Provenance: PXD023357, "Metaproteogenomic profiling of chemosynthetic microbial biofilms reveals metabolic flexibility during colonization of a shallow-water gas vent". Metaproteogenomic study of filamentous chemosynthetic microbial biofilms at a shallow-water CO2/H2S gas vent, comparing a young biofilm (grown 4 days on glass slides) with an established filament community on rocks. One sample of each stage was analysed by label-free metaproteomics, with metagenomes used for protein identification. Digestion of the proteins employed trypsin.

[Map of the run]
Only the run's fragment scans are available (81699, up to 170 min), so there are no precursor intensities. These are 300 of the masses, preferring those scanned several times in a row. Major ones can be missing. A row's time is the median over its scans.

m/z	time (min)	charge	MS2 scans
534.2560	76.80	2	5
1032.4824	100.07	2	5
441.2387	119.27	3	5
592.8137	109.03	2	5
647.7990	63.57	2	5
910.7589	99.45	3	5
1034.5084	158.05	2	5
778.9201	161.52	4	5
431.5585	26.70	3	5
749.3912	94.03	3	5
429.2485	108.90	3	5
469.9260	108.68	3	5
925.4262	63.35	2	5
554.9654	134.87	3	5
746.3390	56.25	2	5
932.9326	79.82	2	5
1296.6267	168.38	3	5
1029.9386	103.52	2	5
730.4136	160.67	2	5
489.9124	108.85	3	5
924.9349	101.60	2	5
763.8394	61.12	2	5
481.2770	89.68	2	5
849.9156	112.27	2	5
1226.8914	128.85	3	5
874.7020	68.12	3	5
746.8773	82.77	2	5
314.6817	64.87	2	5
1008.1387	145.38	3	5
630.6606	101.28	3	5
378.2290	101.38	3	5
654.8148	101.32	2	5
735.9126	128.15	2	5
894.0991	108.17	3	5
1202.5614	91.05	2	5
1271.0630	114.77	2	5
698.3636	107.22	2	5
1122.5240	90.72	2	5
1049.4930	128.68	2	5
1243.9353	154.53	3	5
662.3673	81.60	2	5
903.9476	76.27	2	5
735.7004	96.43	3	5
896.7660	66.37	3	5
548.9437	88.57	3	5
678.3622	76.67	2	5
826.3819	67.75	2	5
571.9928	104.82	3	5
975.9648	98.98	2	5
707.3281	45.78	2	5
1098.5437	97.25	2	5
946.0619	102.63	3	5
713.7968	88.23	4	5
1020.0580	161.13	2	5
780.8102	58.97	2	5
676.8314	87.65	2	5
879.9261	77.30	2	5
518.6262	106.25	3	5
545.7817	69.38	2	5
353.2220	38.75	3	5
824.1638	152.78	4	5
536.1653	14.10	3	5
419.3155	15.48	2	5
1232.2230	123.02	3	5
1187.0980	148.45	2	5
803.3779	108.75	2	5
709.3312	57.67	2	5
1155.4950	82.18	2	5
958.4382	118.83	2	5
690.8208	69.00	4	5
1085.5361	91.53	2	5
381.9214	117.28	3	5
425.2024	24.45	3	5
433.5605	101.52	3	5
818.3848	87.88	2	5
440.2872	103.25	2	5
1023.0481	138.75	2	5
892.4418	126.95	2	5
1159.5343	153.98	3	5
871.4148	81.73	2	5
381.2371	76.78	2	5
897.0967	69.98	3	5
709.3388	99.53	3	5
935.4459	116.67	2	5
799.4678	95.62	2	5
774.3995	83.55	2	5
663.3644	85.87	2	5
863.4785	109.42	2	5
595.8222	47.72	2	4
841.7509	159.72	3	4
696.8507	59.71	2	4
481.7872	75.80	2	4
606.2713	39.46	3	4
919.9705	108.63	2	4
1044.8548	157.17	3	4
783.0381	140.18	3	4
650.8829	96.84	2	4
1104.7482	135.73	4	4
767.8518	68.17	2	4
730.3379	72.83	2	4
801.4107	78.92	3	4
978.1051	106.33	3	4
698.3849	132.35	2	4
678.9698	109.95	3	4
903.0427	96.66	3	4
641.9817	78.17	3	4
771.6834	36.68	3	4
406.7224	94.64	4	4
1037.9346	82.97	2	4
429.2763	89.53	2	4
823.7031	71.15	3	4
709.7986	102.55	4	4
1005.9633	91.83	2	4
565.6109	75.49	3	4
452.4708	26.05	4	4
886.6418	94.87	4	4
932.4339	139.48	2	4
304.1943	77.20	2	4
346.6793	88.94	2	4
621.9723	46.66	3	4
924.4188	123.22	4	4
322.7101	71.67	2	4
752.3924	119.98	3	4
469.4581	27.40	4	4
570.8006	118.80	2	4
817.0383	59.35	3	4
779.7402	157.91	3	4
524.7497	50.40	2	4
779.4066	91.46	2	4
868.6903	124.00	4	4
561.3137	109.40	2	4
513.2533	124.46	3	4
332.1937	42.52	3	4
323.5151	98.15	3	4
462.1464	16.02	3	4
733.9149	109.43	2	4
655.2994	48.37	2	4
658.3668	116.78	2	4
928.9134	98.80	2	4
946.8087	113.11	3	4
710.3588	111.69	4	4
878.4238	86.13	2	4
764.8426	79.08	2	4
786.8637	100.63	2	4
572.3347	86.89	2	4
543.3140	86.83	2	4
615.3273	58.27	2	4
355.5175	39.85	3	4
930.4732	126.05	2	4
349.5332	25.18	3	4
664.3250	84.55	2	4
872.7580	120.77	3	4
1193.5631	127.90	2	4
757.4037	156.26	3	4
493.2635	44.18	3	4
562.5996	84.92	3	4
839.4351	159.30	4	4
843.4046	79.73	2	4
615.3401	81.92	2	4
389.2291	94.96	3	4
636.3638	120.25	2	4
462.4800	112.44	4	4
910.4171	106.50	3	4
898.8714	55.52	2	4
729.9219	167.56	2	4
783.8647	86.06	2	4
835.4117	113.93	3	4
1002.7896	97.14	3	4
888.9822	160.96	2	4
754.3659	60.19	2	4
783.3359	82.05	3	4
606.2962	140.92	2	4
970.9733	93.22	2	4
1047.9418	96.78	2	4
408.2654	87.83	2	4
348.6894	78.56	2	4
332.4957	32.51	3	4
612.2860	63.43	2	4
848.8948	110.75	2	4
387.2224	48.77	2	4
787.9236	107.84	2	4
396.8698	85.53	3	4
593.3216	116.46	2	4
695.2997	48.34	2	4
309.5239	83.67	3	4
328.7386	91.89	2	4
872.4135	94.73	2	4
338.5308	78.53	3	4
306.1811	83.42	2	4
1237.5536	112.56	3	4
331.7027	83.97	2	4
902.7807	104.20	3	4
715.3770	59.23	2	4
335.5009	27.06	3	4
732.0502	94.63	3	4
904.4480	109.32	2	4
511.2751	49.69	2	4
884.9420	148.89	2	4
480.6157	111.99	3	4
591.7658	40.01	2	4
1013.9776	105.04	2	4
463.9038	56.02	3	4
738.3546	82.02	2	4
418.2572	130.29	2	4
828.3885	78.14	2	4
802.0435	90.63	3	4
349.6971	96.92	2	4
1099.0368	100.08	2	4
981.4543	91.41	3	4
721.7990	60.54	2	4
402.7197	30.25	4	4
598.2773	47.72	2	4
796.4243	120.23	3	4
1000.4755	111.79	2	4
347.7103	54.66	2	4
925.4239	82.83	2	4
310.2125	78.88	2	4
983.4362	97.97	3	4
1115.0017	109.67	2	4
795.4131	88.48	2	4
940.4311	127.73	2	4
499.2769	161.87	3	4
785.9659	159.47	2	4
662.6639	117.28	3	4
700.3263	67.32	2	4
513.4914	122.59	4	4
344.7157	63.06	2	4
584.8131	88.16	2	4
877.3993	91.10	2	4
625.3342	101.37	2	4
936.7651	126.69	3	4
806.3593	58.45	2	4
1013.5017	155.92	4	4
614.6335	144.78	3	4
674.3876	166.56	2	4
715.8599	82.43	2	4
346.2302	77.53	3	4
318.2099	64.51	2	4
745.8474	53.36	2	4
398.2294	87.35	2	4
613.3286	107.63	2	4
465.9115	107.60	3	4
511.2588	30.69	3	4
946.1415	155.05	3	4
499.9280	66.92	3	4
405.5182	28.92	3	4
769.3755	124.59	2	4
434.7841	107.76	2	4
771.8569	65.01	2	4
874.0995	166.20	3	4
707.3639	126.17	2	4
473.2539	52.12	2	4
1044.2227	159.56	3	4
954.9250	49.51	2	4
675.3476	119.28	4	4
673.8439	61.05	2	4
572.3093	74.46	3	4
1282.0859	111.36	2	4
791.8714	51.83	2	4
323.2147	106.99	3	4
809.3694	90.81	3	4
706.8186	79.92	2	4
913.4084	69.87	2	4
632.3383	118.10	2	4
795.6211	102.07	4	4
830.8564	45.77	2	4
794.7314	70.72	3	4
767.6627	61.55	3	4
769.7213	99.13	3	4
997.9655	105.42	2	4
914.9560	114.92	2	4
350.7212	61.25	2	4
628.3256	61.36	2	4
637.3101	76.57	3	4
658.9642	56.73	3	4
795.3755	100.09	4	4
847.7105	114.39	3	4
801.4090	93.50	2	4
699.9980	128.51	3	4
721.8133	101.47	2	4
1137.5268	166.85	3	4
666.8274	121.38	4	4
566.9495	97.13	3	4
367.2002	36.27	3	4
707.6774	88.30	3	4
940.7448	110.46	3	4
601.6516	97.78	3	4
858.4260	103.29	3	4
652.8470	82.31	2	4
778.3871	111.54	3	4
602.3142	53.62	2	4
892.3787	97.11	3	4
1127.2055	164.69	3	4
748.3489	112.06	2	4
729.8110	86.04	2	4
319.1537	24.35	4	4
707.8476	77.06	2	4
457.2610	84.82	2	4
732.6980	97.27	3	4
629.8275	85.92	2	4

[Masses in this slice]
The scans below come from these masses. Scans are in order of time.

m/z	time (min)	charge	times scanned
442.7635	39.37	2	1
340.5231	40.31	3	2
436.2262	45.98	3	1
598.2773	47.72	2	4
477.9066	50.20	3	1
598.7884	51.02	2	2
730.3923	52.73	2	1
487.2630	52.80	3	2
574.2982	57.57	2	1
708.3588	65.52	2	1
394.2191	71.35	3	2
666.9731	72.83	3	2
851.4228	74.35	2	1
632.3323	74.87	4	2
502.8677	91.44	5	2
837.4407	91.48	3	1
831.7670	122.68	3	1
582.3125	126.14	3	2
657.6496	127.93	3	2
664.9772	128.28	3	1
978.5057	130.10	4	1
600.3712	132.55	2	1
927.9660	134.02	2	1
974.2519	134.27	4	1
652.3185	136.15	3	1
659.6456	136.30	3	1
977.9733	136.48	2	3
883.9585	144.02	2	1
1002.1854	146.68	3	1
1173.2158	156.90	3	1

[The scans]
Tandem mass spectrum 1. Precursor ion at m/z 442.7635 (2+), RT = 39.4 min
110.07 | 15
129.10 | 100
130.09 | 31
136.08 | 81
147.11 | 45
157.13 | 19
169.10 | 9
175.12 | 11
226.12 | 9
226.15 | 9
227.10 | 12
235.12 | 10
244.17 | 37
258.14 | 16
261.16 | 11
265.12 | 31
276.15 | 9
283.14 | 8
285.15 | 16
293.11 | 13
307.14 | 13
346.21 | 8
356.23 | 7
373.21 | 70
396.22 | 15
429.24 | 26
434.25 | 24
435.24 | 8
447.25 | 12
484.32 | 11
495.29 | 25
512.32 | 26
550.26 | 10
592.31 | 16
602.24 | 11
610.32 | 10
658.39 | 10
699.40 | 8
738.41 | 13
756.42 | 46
Assignments:
ion	m/z
y1	147.11
y2	276.15
y3	373.21
y6	699.40
y7	756.42
b5	512.32
b7	738.41
y1-H2O	129.10
y1-NH3	130.09
y2-H2O	258.14
b2-NH3	169.10
b4-NH3	396.22
b5-NH3	495.29
a5	484.32
precursor-NH3^2+	434.25
internal PE	227.10
internal GLN	285.15
Top hit: KGLNVPEK [99%]

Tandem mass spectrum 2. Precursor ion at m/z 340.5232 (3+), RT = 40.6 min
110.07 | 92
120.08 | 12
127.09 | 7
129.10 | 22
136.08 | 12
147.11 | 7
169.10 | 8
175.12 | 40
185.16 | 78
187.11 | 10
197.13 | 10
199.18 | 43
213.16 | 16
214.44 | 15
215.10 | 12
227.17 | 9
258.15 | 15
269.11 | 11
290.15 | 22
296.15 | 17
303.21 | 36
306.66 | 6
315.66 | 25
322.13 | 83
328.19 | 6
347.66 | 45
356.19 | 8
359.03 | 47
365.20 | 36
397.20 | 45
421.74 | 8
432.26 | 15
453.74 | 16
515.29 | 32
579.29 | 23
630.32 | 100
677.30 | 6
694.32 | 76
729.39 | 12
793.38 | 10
Assignments:
ion	m/z
y1	175.12
y2	303.21
y3	432.26
y4	579.29
y4^2+	290.15
y5	694.32
y5^2+	347.66
y6	793.38
y6^2+	397.20
y7^2+	453.74
b2	227.17
y4-CH4SO	515.29
y4-CH4SO^2+	258.15
y5-CH4SO	630.32
y5-NH3	677.30
y5-CH4SO^2+	315.66
y6-CH4SO	729.39
y6-CH4SO^2+	365.20
y7-CH4SO^2+	421.74
a2	199.18
internal LVD	328.19
Top hit: ILVDM[+15.9949]EKR [99%]

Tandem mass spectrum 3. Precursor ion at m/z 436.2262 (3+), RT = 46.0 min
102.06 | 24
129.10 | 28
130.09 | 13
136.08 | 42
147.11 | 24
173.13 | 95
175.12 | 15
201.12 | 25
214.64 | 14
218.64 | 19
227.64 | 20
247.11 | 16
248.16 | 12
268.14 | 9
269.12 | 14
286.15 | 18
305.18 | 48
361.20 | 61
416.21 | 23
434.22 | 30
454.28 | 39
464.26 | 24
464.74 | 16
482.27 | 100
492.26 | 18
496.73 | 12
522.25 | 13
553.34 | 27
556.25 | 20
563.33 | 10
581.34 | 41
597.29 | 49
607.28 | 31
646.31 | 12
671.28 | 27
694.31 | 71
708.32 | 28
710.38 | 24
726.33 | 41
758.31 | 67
Assignments:
ion	m/z
y1	147.11
y2	248.16
y3	305.18
y4	434.22
y5	597.29
y6	726.33
b2	286.15
b4	482.27
b5	581.34
b6	710.38
y1-H2O	129.10
y1-NH3	130.09
y4-H2O	416.21
y6-H2O	708.32
b2-H2O	268.14
b2-NH3	269.12
b4-H2O	464.26
b5-H2O	563.33
a1	102.06
a4	454.28
a5	553.34
Imm-Y	136.08
Top hit: ERPVVEYEGTK [99%]

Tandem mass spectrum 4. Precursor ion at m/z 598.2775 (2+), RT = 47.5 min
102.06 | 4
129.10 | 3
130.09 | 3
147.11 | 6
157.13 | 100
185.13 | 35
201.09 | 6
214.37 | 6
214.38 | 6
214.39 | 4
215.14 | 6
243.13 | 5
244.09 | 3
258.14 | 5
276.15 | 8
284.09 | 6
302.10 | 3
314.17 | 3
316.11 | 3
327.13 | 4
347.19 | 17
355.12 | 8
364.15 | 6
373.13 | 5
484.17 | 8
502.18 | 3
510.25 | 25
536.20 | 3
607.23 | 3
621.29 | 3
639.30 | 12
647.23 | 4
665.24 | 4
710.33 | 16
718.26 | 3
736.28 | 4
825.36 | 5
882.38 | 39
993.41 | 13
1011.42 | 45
Assignments: none
Top hit: unidentified

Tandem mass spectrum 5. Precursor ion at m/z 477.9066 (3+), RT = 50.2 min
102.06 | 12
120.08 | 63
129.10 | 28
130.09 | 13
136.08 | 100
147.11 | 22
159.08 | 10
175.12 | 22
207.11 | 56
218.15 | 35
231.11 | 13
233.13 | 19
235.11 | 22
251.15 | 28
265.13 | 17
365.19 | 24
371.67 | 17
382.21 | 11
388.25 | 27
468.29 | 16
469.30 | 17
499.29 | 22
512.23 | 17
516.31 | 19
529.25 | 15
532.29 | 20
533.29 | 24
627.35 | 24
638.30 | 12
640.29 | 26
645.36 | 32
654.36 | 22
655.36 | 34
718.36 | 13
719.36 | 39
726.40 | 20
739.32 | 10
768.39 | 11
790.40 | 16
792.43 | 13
Assignments:
ion	m/z
y1	147.11
y2	218.15
y4	388.25
y5	516.31
y6	645.36
y7	792.43
b2	251.15
b3	365.19
b4	512.23
b5	640.29
y1-H2O	129.10
y1-NH3	130.09
y5-NH3	499.29
y6-H2O	627.35
Imm-E	102.06
Imm-F	120.08
Top hit: LHNM[+15.9949]QFEQGIAK [99%]

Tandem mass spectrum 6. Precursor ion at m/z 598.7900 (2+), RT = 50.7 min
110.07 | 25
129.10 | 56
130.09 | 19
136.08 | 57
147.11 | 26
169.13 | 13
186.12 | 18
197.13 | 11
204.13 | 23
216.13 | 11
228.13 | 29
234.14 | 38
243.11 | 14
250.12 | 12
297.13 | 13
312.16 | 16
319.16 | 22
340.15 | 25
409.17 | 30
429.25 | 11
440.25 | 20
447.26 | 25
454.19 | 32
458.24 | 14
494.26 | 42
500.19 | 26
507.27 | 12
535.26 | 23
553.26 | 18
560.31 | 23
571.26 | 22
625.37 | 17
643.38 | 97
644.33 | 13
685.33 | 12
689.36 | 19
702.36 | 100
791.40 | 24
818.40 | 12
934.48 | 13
Assignments:
ion	m/z
y1	147.11
y2	234.14
y4	458.24
y6	644.33
y7	791.40
b3	243.11
y1-H2O	129.10
y1-NH3	130.09
y2-H2O	216.13
Imm-H	110.07
Imm-Y	136.08
Top hit: GANYFSVHSSK [99%]

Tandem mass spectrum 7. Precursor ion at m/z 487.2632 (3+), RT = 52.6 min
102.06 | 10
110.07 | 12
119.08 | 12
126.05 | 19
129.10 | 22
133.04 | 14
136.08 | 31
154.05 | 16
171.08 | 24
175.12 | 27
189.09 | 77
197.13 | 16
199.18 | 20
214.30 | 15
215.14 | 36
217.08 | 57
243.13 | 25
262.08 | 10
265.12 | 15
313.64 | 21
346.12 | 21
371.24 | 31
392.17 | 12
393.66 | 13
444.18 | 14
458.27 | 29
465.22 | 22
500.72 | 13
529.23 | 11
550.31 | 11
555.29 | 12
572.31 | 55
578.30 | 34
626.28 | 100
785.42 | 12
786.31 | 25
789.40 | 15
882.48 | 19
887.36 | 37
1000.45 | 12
Assignments:
ion	m/z
y1	175.12
y3	371.24
y4	458.27
y5	572.31
y8	785.42
y9	882.48
b4	465.22
b5	578.30
b8	789.40
y5-NH3	555.29
a5	550.31
Imm-H	110.07
Top hit: AQQHIPGGVNSPVR [99%]
Further peaks fit a co-eluting peptide: SEELLTC[+57.0215]PHC[+57.0215]GR (3+), giving b2 217.08, b3 346.12, y3 392.17, y4 529.23, y5 626.28, y6 786.31, y7 887.36, y8 1000.45

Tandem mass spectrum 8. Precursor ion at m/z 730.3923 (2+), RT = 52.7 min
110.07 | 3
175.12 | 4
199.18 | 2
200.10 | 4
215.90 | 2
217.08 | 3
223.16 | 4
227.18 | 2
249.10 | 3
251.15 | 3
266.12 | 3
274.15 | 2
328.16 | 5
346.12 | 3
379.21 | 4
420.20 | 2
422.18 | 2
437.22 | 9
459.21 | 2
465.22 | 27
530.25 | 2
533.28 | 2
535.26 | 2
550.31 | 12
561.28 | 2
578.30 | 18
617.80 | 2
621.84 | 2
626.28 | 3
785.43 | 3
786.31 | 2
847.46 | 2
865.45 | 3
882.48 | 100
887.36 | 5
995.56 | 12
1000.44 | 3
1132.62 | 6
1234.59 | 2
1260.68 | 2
The same neutral mass as scan 7, at another charge and at about the same time. The peaks in common include scan 7's b4, b5, y1, y8 and y9.
Assignments:
ion	m/z
y1	175.12
y8	785.43
y9	882.48
y10	995.56
y11	1132.62
y12	1260.68
b2	200.10
b3	328.16
b4	465.22
b5	578.30
y9-NH3	865.45
y12-H2O^2+	621.84
b5-NH3	561.28
a4	437.22
a5	550.31
internal HI-CO	223.16
internal HI	251.15
internal QH	266.12
internal QHI	379.21
Imm-H	110.07
Top hit: AQQHIPGGVNSPVR [90%]
Further peaks fit a co-eluting peptide: SEELLTC[+57.0215]PHC[+57.0215]GR (2+), giving b2 217.08, b3 346.12, b4 459.21, y5 626.28, y6 786.31, y7 887.36, y8 1000.44

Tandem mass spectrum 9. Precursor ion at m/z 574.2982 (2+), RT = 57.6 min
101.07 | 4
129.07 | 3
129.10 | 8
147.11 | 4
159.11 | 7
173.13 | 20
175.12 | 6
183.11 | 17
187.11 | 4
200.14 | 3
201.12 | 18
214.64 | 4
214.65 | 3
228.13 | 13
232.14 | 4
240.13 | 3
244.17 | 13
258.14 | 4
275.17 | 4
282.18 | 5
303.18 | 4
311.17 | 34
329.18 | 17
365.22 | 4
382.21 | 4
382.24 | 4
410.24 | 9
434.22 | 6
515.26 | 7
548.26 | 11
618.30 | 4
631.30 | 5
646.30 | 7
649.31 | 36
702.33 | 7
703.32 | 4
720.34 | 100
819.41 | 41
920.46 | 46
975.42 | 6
Assignments:
ion	m/z
y1	175.12
y2	232.14
y3	303.18
y4	434.22
y5	548.26
y6	649.31
y7	720.34
y8	819.41
y9	920.46
b2	129.07
b3	228.13
b4	329.18
y6-H2O	631.30
y7-H2O	702.33
y7-NH3	703.32
b4-H2O	311.17
b5-H2O	410.24
a2	101.07
a3	200.14
internal VT-CO	173.13
internal VT-H2O	183.11
internal VT	201.12
Top hit: GAVTVATNMAGR [99%]

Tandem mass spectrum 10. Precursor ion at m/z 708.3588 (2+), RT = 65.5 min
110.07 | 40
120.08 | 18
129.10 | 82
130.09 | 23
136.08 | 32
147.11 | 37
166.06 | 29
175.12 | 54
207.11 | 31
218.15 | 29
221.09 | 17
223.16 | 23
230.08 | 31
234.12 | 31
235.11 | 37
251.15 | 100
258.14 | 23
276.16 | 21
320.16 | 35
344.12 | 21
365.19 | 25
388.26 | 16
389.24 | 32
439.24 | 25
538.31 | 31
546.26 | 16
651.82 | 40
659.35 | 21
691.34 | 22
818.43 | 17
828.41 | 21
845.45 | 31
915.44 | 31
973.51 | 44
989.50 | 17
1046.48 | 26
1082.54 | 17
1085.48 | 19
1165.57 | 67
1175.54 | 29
Against scan 5, this peptide measures about 15.99 Da lighter. Shared peaks include that scan's b2, b3, y1, y2 and y4.
Assignments:
ion	m/z
y1	147.11
y2	218.15
y4	388.26
y10	1165.57
y11^2+	651.82
b2	251.15
b3	365.19
b9	1085.48
y1-H2O	129.10
y1-NH3	130.09
a2	223.16
Imm-H	110.07
Imm-F	120.08
Top hit: LHNMQFEQGIAK [99%]

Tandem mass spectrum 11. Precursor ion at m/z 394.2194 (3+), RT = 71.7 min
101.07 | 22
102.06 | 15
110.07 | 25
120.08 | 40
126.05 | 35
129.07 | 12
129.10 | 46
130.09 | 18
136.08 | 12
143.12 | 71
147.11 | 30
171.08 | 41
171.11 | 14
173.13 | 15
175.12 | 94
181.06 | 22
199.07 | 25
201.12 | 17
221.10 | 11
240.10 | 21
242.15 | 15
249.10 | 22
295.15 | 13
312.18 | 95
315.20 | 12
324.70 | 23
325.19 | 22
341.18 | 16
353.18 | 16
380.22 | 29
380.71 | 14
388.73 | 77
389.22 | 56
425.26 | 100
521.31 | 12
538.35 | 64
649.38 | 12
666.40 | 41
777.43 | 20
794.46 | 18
Assignments:
ion	m/z
y1	175.12
y2	312.18
y3	425.26
y4	538.35
y5	666.40
y6	794.46
y2-NH3	295.15
y5-NH3	649.38
y5-NH3^2+	325.19
y6-NH3	777.43
y6-NH3^2+	389.22
b2-H2O	199.07
a1	102.06
internal GL-CO	143.12
internal GL	171.11
internal LQ	242.15
Imm-Q	101.07
Imm-H	110.07
Top hit: ESGLQQIIHR [99%]

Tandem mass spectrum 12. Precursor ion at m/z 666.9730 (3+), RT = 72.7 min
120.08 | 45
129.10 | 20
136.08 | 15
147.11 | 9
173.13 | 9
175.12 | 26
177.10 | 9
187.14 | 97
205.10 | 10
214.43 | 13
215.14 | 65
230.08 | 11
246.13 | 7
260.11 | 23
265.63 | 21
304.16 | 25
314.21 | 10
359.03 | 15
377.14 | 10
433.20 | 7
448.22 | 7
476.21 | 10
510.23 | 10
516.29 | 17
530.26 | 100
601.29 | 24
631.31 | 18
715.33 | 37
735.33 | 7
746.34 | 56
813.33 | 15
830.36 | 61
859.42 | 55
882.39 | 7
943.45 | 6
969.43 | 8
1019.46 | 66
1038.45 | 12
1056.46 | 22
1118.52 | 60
Assignments: none
Top hit: no reliable match

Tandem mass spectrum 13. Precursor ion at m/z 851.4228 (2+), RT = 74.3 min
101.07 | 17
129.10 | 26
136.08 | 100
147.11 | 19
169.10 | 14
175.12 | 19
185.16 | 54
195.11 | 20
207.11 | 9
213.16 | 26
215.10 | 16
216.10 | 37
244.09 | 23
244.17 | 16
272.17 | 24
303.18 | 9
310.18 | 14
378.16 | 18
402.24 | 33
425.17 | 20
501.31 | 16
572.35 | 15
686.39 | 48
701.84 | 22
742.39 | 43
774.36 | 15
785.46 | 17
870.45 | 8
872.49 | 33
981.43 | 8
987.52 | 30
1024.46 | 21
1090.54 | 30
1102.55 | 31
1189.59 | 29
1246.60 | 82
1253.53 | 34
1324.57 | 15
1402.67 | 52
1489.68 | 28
Assignments:
ion	m/z
y1	175.12
y3	402.24
y4	501.31
y5	572.35
y6	686.39
y7	785.46
y8	872.49
y9	987.52
y10	1102.55
y11	1189.59
y12	1246.60
y14	1489.68
b2	213.16
b3-H2O	310.18
a2	185.16
internal DQ-CO	216.10
internal DQ	244.09
Imm-Q	101.07
Top hit: VIDQGSDDSVNAVNLR [99%]

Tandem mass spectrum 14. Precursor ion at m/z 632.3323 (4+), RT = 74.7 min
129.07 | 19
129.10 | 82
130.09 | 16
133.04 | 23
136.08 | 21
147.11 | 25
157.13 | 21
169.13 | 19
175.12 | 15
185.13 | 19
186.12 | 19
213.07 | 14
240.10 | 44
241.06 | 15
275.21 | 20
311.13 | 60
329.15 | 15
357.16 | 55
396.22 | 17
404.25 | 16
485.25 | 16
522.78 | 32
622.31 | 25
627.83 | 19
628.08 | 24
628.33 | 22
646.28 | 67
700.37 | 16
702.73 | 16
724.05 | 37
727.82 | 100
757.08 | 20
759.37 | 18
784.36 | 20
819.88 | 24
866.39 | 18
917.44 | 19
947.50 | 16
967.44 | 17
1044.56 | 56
Assignments:
ion	m/z
y1	147.11
y2	275.21
y3	404.25
y8	947.50
y9	1044.56
y9^2+	522.78
y19^3+	700.37
y20^3+	724.05
y21^3+	757.08
b3	357.16
y1-H2O	129.10
y1-NH3	130.09
a1	133.04
precursor-H2O^4+	627.83
precursor-NH3^4+	628.08
precursor-NH3^4+ 13C	628.33
Top hit: C[+57.0215]PVAAIRPAM[+15.9949]VDGKPSLEVDEKK [90%]

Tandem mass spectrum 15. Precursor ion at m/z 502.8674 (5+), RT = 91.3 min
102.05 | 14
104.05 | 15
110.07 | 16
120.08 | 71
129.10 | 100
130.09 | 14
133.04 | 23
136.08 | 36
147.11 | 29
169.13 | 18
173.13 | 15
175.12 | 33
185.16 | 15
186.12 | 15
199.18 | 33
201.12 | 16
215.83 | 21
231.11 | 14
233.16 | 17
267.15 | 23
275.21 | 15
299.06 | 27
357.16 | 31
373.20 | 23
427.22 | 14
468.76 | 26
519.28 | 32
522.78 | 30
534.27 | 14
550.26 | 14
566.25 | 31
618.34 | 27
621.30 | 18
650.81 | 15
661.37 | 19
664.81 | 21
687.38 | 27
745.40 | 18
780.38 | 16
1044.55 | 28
Relative to scan 14, the neutral mass is about 16.00 Da lighter. Shared peaks include scan 14's b3, y1, y2, y9 and y9^2+.
Assignments:
ion	m/z
y1	147.11
y2	275.21
y4	519.28
y5	618.34
y9	1044.55
y9^2+	522.78
b3	357.16
b9^2+	468.76
b10^2+	534.27
y1-H2O	129.10
y1-NH3	130.09
a1	133.04
internal PSLE	427.22
Imm-E	102.05
Imm-M	104.05
Top hit: C[+57.0215]PVAAIRPAMVDGKPSLEVDEKK [90%]

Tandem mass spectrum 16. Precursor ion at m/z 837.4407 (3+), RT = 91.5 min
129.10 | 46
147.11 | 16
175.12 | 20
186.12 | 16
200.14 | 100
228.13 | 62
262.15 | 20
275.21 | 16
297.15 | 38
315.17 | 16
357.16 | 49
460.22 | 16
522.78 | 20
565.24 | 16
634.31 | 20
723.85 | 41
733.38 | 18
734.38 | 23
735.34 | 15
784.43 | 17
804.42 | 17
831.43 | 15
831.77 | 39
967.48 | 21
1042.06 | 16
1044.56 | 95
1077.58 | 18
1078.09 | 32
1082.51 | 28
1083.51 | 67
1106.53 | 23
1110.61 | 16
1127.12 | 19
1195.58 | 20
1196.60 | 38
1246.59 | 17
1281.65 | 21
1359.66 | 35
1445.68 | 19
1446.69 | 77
The same neutral mass as scan 15, in a different charge state and at about the same time. The peaks in common include scan 15's b3, y1, y2, y9 and y9^2+.
Assignments:
ion	m/z
y1	147.11
y2	275.21
y9	1044.56
y9^2+	522.78
y19^2+	1042.06
y20^2+	1077.58
y21^2+	1127.12
b3	357.16
b12	1281.65
y1-H2O	129.10
precursor-H2O^3+	831.43
precursor-NH3^3+	831.77
y20^2+ 13C	1078.09
Top hit: C[+57.0215]PVAAIRPAMVDGKPSLEVDEKK [90%]

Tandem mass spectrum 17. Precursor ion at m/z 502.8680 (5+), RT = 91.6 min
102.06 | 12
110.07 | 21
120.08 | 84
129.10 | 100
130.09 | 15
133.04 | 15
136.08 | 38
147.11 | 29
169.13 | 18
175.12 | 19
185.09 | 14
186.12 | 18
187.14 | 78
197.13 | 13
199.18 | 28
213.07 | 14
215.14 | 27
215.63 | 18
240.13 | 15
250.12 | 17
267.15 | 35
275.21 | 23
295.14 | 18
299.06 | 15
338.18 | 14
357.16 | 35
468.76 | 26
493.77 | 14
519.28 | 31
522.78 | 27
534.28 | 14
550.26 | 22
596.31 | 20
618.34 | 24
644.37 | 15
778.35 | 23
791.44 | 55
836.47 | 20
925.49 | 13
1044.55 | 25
Same precursor as scan 15 and at about the same time. The peaks in common include that scan's b9^2+, b10^2+, y1, y2, y4, y5, y9 and y9^2+.
Assignments:
ion	m/z
y1	147.11
y2	275.21
y4	519.28
y5	618.34
y9	1044.55
y9^2+	522.78
b3	357.16
b9^2+	468.76
b10^2+	534.28
y1-H2O	129.10
y1-NH3	130.09
a1	133.04
Imm-E	102.06
Top hit: C[+57.0215]PVAAIRPAMVDGKPSLEVDEKK [90%]

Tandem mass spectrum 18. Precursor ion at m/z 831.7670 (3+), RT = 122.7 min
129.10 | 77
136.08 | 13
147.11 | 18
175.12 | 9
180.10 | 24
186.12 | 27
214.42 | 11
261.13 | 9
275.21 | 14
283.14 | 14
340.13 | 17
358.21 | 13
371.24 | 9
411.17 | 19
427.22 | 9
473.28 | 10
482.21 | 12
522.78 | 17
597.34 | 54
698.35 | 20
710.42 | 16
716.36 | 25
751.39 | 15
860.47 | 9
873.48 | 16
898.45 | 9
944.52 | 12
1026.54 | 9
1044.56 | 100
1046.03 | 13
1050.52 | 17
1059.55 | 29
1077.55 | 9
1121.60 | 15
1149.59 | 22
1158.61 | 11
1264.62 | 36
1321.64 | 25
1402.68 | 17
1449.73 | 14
Relative to scan 16, this peptide measures about 17.02 Da lighter. Recurring here: that scan's y1, y2, y9 and y9^2+. Shifted by that mass: scan 16's b3 to 340.13, b12 to 1264.62.
Assignments:
ion	m/z
y1	147.11
y2	275.21
y7	860.47
y9	1044.56
y9^2+	522.78
b3	340.13
b4	411.17
b5	482.21
b7	751.39
b10	1050.52
b11	1149.59
b12	1264.62
b13	1321.64
b14	1449.73
y1-H2O	129.10
y9-H2O	1026.54
b14-H2O^2+	716.36
a11	1121.60
internal GK	186.12
internal PSLE	427.22
Top hit: C[+39.9949]PVAAIRPAMVDGKPSLEVDEKK [70%]

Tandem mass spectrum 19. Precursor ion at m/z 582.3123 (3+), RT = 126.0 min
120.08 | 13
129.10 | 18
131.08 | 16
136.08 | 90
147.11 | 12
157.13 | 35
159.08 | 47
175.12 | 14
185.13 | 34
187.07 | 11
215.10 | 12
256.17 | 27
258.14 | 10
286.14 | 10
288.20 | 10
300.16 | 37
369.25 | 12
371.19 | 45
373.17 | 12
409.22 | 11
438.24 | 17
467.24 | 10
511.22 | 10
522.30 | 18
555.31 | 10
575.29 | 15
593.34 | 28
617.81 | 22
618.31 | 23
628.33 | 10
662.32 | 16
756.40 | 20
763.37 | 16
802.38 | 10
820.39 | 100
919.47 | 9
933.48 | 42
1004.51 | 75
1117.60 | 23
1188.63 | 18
Assignments:
ion	m/z
y1	147.11
y4	438.24
y5	575.29
y6	662.32
y7	763.37
y8	820.39
y9	933.48
y9^2+	467.24
y10	1004.51
y11	1117.60
y12	1188.63
b2	159.08
b3	258.14
b4	373.17
b7	628.33
y1-H2O	129.10
y8-H2O	802.38
a2	131.08
internal AL-CO	157.13
internal AL	185.13
internal DA	187.07
internal VD	215.10
internal ALA	256.17
internal VDA	286.14
internal DAL	300.16
internal ALAI	369.25
internal DALA	371.19
Imm-Y	136.08
Top hit: TGVDALAIAIGTSHGAYK [99%]

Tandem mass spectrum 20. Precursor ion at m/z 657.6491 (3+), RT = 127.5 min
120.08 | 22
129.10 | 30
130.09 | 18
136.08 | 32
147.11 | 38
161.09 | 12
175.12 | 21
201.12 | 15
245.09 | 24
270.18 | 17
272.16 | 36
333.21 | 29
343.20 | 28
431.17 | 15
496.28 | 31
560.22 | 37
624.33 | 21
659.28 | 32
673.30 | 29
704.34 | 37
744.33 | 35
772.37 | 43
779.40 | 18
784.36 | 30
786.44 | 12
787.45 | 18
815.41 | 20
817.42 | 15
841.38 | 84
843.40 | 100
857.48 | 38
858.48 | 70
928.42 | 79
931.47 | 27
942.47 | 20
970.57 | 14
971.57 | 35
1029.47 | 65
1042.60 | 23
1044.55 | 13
Assignments:
ion	m/z
y1	147.11
y3	333.21
y4	496.28
y5	624.33
y6	784.36
y7	841.38
y8	928.42
y9	1029.47
b5	659.28
b6	772.37
b7	843.40
b8	942.47
y1-H2O	129.10
y1-NH3	130.09
b7-CH4SO	779.40
a7	815.41
internal VT	201.12
internal PM[+15.9949]	245.09
internal AVT	272.16
internal PM[+15.9949]W	431.17
internal PM[+15.9949]WE	560.22
internal PM[+15.9949]WEL	673.30
Imm-Y	136.08
Top hit: VPM[+15.9949]WELAVTSGC[+57.0215]QYSVK [99%]

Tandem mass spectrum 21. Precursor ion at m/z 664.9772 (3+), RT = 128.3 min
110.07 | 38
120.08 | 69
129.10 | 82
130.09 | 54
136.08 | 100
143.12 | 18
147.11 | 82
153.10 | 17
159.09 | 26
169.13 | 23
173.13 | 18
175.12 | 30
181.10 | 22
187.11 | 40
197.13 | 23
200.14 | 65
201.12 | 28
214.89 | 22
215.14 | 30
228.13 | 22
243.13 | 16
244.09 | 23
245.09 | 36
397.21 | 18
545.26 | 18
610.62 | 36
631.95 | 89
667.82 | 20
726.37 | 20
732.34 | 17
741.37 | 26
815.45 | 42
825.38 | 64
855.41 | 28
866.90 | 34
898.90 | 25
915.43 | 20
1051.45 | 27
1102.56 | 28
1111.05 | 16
Assignments: none
Top hit: unassigned

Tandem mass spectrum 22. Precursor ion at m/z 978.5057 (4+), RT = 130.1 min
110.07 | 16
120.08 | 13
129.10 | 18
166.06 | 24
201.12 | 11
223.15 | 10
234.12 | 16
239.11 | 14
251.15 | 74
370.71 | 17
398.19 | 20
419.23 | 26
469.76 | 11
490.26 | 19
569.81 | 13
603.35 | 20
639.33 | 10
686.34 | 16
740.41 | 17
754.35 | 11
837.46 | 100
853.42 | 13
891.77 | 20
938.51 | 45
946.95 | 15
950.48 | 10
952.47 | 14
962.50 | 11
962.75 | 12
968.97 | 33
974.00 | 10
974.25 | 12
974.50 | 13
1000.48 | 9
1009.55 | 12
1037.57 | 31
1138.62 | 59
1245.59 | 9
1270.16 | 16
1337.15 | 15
Assignments:
ion	m/z
y5	490.26
y6	603.35
y7	740.41
y7^2+	370.71
y8	837.46
y8^2+	419.23
y9	938.51
y9^2+	469.76
y10	1037.57
y11	1138.62
y11^2+	569.81
y19^2+	1009.55
y24^2+	1270.16
b2	251.15
b3	398.19
b6	639.33
b7	754.35
b8	853.42
b9	1000.48
b12^2+	686.34
b17^2+	946.95
b24^2+	1337.15
b24^3+	891.77
y1-H2O	129.10
a2	223.15
precursor-NH3^4+	974.00
internal VT	201.12
Imm-H	110.07
Imm-F	120.08
precursor-NH3^4+ 13C	974.25
precursor-NH3^4+ 13C2	974.50
Top hit: IHM[+15.9949]AGIDVFNKEPATDHPLLDLDNVTVTPHLGANTK at M+1 [90%]

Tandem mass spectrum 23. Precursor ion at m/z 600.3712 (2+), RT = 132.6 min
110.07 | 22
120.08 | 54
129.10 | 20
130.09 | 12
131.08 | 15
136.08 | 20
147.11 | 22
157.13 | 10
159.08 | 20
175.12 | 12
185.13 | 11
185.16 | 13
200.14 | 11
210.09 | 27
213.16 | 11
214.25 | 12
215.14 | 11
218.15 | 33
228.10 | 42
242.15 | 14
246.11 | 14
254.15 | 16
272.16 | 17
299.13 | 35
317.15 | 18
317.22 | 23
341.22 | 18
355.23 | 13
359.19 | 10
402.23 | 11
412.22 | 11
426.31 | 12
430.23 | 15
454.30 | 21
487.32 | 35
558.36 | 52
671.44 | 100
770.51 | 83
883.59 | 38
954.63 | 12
Assignments:
ion	m/z
y1	147.11
y2	218.15
y3	317.22
y5	487.32
y6	558.36
y7	671.44
y8	770.51
y9	883.59
y10	954.63
b2	159.08
b3	246.11
b4	317.15
b5	430.23
y1-H2O	129.10
y1-NH3	130.09
y2-H2O	200.14
b3-H2O	228.10
b4-H2O	299.13
b5-H2O	412.22
a2	131.08
a5	402.23
internal AL-CO	157.13
internal AL	185.13
internal LV-CO	185.16
internal LV	213.16
internal LAG	242.15
internal SAL-H2O	254.15
internal SAL	272.16
internal VLAG	341.22
internal LAGL	355.23
internal SSAL	359.19
Top hit: ASSALVLAGLVAK [99%]

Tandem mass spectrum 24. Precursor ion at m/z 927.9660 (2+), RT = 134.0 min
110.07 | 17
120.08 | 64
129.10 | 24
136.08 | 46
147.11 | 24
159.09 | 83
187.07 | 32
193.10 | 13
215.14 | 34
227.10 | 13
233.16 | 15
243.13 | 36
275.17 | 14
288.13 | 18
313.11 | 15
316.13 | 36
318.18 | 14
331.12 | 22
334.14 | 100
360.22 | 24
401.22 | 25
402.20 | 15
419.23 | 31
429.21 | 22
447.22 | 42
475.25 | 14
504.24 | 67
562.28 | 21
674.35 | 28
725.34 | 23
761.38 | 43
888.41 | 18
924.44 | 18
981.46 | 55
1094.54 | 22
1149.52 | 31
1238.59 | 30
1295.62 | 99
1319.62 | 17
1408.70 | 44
Assignments:
ion	m/z
y1	147.11
y2	275.17
y5	504.24
y9	924.44
y10	981.46
y14	1295.62
b2	187.07
b3	334.14
b4	447.22
b7	674.35
b8	761.38
b11	1094.54
b13	1238.59
b15	1408.70
y1-H2O	129.10
b3-H2O	316.13
b4-H2O	429.21
a4	419.23
internal GFI	318.18
Imm-F	120.08
Imm-Y	136.08
Top hit: EGFILGGSLGYSGIGGDQK [99%]

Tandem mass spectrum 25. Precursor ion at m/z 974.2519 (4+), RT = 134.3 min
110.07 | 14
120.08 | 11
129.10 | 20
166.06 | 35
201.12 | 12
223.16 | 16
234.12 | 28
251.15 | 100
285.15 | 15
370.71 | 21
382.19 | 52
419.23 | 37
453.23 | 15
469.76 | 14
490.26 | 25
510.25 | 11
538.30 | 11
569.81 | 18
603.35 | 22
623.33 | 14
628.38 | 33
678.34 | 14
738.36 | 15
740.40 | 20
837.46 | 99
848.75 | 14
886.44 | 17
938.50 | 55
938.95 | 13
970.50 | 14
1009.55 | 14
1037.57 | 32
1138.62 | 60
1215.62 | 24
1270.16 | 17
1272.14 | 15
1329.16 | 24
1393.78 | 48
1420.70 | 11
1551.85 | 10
Assignments:
ion	m/z
y5	490.26
y6	603.35
y7	740.40
y7^2+	370.71
y8	837.46
y8^2+	419.23
y9	938.50
y9^2+	469.76
y10	1037.57
y11	1138.62
y11^2+	569.81
y19^2+	1009.55
y24^2+	1270.16
b2	251.15
b3	382.19
b4	453.23
b5	510.25
b6	623.33
b7	738.36
b12^2+	678.34
b17^2+	938.95
b23^2+	1272.14
b24^2+	1329.16
b24^3+	886.44
y1-H2O	129.10
b26-NH3^2+	1420.70
a2	223.16
internal VT	201.12
Imm-H	110.07
Imm-F	120.08
Top hit: IHMAGIDVFNKEPATDHPLLDLDNVTVTPHLGANTK [90%]

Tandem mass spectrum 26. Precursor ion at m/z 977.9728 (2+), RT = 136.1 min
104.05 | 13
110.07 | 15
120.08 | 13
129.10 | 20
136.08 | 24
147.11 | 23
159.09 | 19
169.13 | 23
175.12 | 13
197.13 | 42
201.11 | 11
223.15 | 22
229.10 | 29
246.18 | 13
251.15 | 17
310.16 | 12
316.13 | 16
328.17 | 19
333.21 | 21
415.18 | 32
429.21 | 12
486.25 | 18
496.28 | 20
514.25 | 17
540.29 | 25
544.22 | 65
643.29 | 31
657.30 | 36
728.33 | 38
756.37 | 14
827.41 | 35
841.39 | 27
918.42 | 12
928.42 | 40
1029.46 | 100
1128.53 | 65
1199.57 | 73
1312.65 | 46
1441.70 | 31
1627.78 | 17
Relative to scan 20, the neutral mass is about 15.99 Da lighter. Recurring here: scan 20's y1, y3, y4, y7, y8 and y9. Shifted by that mass: scan 20's b5 to 643.29, b6 to 756.37, b7 to 827.41.
Assignments:
ion	m/z
y1	147.11
y2	246.18
y3	333.21
y4	496.28
y7	841.39
y8	928.42
y9	1029.46
y10	1128.53
y11	1199.57
y12	1312.65
y13	1441.70
y14	1627.78
b2	197.13
b3	328.17
b4	514.25
b5	643.29
b6	756.37
b7	827.41
y1-H2O	129.10
b3-H2O	310.16
a2	169.13
a4	486.25
internal PM-CO	201.11
internal PM	229.10
internal WE	316.13
internal PMW	415.18
internal WEL	429.21
internal PMWE	544.22
internal PMWEL	657.30
Imm-M	104.05
Imm-Y	136.08
Imm-W	159.09
Top hit: VPMWELAVTSGC[+57.0215]QYSVK [99%]

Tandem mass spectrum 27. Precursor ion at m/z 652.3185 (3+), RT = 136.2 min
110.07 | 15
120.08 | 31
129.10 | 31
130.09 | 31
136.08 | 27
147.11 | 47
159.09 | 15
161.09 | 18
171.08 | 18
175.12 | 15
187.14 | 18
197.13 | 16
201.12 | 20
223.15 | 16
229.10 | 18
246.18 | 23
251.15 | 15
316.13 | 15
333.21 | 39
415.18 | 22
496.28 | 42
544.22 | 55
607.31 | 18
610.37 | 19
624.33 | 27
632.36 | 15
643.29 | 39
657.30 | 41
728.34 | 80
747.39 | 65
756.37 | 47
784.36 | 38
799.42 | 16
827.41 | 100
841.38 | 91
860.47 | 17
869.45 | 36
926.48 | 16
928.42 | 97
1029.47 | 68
The same neutral mass as scan 26, at another charge and at about the same time. Shared peaks include that scan's b7, y1, y2, y3, y4, y7, y8 and y9.
Assignments:
ion	m/z
y1	147.11
y2	246.18
y3	333.21
y4	496.28
y5	624.33
y6	784.36
y7	841.38
y8	928.42
y9	1029.47
b2	197.13
b5	643.29
b6	756.37
b7	827.41
b8	926.48
y1-H2O	129.10
y1-NH3	130.09
y5-NH3	607.31
a7	799.42
internal VT	201.12
internal PM	229.10
internal WE	316.13
internal PMW	415.18
internal PMWE	544.22
internal PMWEL	657.30
internal PMWELA	728.34
Imm-Y	136.08
Imm-W	159.09
Top hit: VPMWELAVTSGC[+57.0215]QYSVK [99%]

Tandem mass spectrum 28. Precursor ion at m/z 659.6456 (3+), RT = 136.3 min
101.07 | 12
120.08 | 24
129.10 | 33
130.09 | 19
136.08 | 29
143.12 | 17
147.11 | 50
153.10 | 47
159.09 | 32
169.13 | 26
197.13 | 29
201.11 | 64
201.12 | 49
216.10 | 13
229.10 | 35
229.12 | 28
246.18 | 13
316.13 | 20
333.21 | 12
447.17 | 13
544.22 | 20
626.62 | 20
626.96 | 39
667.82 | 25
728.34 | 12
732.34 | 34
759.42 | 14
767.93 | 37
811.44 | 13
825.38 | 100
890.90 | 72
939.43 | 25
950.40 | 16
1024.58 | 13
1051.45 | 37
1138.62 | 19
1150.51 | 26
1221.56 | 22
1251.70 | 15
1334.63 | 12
Assignments: none
Top hit: unassigned

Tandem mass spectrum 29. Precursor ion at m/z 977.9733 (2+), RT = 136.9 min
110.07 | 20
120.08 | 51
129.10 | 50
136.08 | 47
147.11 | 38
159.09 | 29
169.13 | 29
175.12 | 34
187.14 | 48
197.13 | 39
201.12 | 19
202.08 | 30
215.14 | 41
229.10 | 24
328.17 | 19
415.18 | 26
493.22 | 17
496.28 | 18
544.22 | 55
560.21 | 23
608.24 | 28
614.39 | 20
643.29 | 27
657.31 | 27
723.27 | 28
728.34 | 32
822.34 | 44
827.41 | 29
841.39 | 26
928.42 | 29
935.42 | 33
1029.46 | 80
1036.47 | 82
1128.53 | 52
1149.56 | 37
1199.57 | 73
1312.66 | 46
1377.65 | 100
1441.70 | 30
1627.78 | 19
The same precursor as scan 26. Shared peaks include scan 26's y7, y8, y9, y10, y11, y12, y13 and y14.
Assignments:
ion	m/z
y1	147.11
y4	496.28
y7	841.39
y8	928.42
y9	1029.46
y10	1128.53
y11	1199.57
y12	1312.66
y13	1441.70
y14	1627.78
b2	197.13
b3	328.17
b5	643.29
b7	827.41
y1-H2O	129.10
a2	169.13
internal VT	201.12
internal PM	229.10
internal PMW	415.18
internal PMWE	544.22
internal PMWEL	657.31
Imm-Y	136.08
Imm-W	159.09
Top hit: VPMWELAVTSGC[+57.0215]QYSVK [99%]

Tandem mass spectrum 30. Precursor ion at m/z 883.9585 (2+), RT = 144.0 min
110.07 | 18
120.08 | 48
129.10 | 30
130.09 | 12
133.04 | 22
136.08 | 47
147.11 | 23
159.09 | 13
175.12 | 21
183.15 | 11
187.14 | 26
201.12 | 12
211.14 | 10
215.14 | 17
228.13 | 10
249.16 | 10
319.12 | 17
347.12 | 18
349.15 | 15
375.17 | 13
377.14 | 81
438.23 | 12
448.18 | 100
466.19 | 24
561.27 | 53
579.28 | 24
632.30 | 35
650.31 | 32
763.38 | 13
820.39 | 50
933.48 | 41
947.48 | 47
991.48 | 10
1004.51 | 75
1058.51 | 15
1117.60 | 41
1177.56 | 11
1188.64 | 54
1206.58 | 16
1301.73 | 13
Assignments:
ion	m/z
y1	147.11
y4	438.23
y8	820.39
y9	933.48
y10	1004.51
y11	1117.60
y12	1188.64
y13	1301.73
b5	466.19
b6	579.28
b7	650.31
y1-H2O	129.10
y1-NH3	130.09
b4-H2O	377.14
b5-H2O	448.18
b6-H2O	561.27
b7-H2O	632.30
Imm-H	110.07
Imm-Y	136.08
Top hit: TGVDALAIAIGTSHGAYK with a sodium ion in place of a proton (+21.982 Da) (unlocalised) [40%]

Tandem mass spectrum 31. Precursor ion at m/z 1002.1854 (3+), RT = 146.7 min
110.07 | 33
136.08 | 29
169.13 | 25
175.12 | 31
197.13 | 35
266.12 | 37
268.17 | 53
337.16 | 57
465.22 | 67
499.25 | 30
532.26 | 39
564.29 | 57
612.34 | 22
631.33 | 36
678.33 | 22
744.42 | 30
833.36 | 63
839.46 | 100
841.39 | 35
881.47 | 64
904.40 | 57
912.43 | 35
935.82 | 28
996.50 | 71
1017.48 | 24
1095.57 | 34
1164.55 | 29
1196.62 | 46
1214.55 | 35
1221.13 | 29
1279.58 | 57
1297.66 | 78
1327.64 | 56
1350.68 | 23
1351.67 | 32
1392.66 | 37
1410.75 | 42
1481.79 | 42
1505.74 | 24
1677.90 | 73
Assignments:
ion	m/z
y1	175.12
y4	532.26
y5	631.33
y6	744.42
y7	881.47
y8	996.50
y9	1095.57
y10	1196.62
y11	1297.66
y12	1410.75
y13	1481.79
y15	1677.90
y15^2+	839.46
y23^2+	1221.13
y26^3+	935.82
b3	337.16
b4	465.22
b5	564.29
b6	678.33
b7	841.39
b8	912.43
b12	1214.55
b13	1327.64
b15-H2O	1505.74
internal PV-CO	169.13
internal PV	197.13
internal QH	266.12
internal GLP	268.17
Imm-H	110.07
Imm-Y	136.08
Top hit: AQHQVNYASTGGLPVALTTVDHLVNWGR [99%]

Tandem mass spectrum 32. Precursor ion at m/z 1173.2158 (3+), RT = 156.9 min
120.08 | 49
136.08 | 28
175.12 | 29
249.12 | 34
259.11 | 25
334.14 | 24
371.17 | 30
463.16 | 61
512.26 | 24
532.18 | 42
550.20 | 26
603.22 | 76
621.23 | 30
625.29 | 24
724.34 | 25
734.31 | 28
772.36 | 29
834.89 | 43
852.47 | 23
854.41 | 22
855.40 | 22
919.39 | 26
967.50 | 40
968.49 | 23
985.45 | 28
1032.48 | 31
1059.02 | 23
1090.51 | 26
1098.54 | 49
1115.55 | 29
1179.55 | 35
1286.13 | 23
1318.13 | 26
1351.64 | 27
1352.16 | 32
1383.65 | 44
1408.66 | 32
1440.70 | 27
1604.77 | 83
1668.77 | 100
Assignments:
ion	m/z
y1	175.12
y5	625.29
y6	772.36
y7	919.39
y8	1032.48
y9	1179.55
y11	1351.64
y12	1408.66
y14	1668.77
y14^2+	834.89
y19^2+	1090.51
b3	334.14
y7-CH4SO	855.40
y9-CH4SO	1115.55
y14-CH4SO	1604.77
b2-H2O	259.11
a2	249.12
Imm-F	120.08
Imm-Y	136.08
Top hit: EFGMSAIMN[+0.9840]GIALHGGFIPYGATFLM[+15.9949]FSEYAR at M+2 [85%]

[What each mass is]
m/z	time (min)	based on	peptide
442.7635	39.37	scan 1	KGLNVPEK
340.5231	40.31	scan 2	ILVDM[+15.9949]EKR
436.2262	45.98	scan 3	ERPVVEYEGTK
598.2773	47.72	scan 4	unlabelled
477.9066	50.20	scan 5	LHNM[+15.9949]QFEQGIAK
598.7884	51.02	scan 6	GANYFSVHSSK
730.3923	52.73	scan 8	AQQHIPGGVNSPVR
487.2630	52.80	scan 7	AQQHIPGGVNSPVR
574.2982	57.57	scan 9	GAVTVATNMAGR
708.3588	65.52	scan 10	LHNMQFEQGIAK
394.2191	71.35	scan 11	ESGLQQIIHR
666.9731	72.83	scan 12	unlabelled
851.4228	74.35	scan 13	VIDQGSDDSVNAVNLR
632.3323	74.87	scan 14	C[+57.0215]PVAAIRPAM[+15.9949]VDGKPSLEVDEKK
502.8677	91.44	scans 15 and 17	C[+57.0215]PVAAIRPAMVDGKPSLEVDEKK
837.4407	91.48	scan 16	C[+57.0215]PVAAIRPAMVDGKPSLEVDEKK
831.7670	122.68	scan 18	C[+39.9949]PVAAIRPAMVDGKPSLEVDEKK (uncertain)
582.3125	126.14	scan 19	TGVDALAIAIGTSHGAYK
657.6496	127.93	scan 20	VPM[+15.9949]WELAVTSGC[+57.0215]QYSVK
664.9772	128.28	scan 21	unlabelled
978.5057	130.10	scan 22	IHM[+15.9949]AGIDVFNKEPATDHPLLDLDNVTVTPHLGANTK at M+1
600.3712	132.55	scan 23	ASSALVLAGLVAK
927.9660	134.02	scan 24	EGFILGGSLGYSGIGGDQK
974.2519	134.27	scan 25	IHMAGIDVFNKEPATDHPLLDLDNVTVTPHLGANTK
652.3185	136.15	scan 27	VPMWELAVTSGC[+57.0215]QYSVK
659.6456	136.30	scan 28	unlabelled
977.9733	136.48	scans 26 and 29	VPMWELAVTSGC[+57.0215]QYSVK
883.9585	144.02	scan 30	TGVDALAIAIGTSHGAYK, carrying a sodium ion in place of a proton (+21.982 Da) at an undetermined site (only a guess)
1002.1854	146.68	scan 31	AQHQVNYASTGGLPVALTTVDHLVNWGR
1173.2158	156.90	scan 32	EFGMSAIMN[+0.9840]GIALHGGFIPYGATFLM[+15.9949]FSEYAR at M+2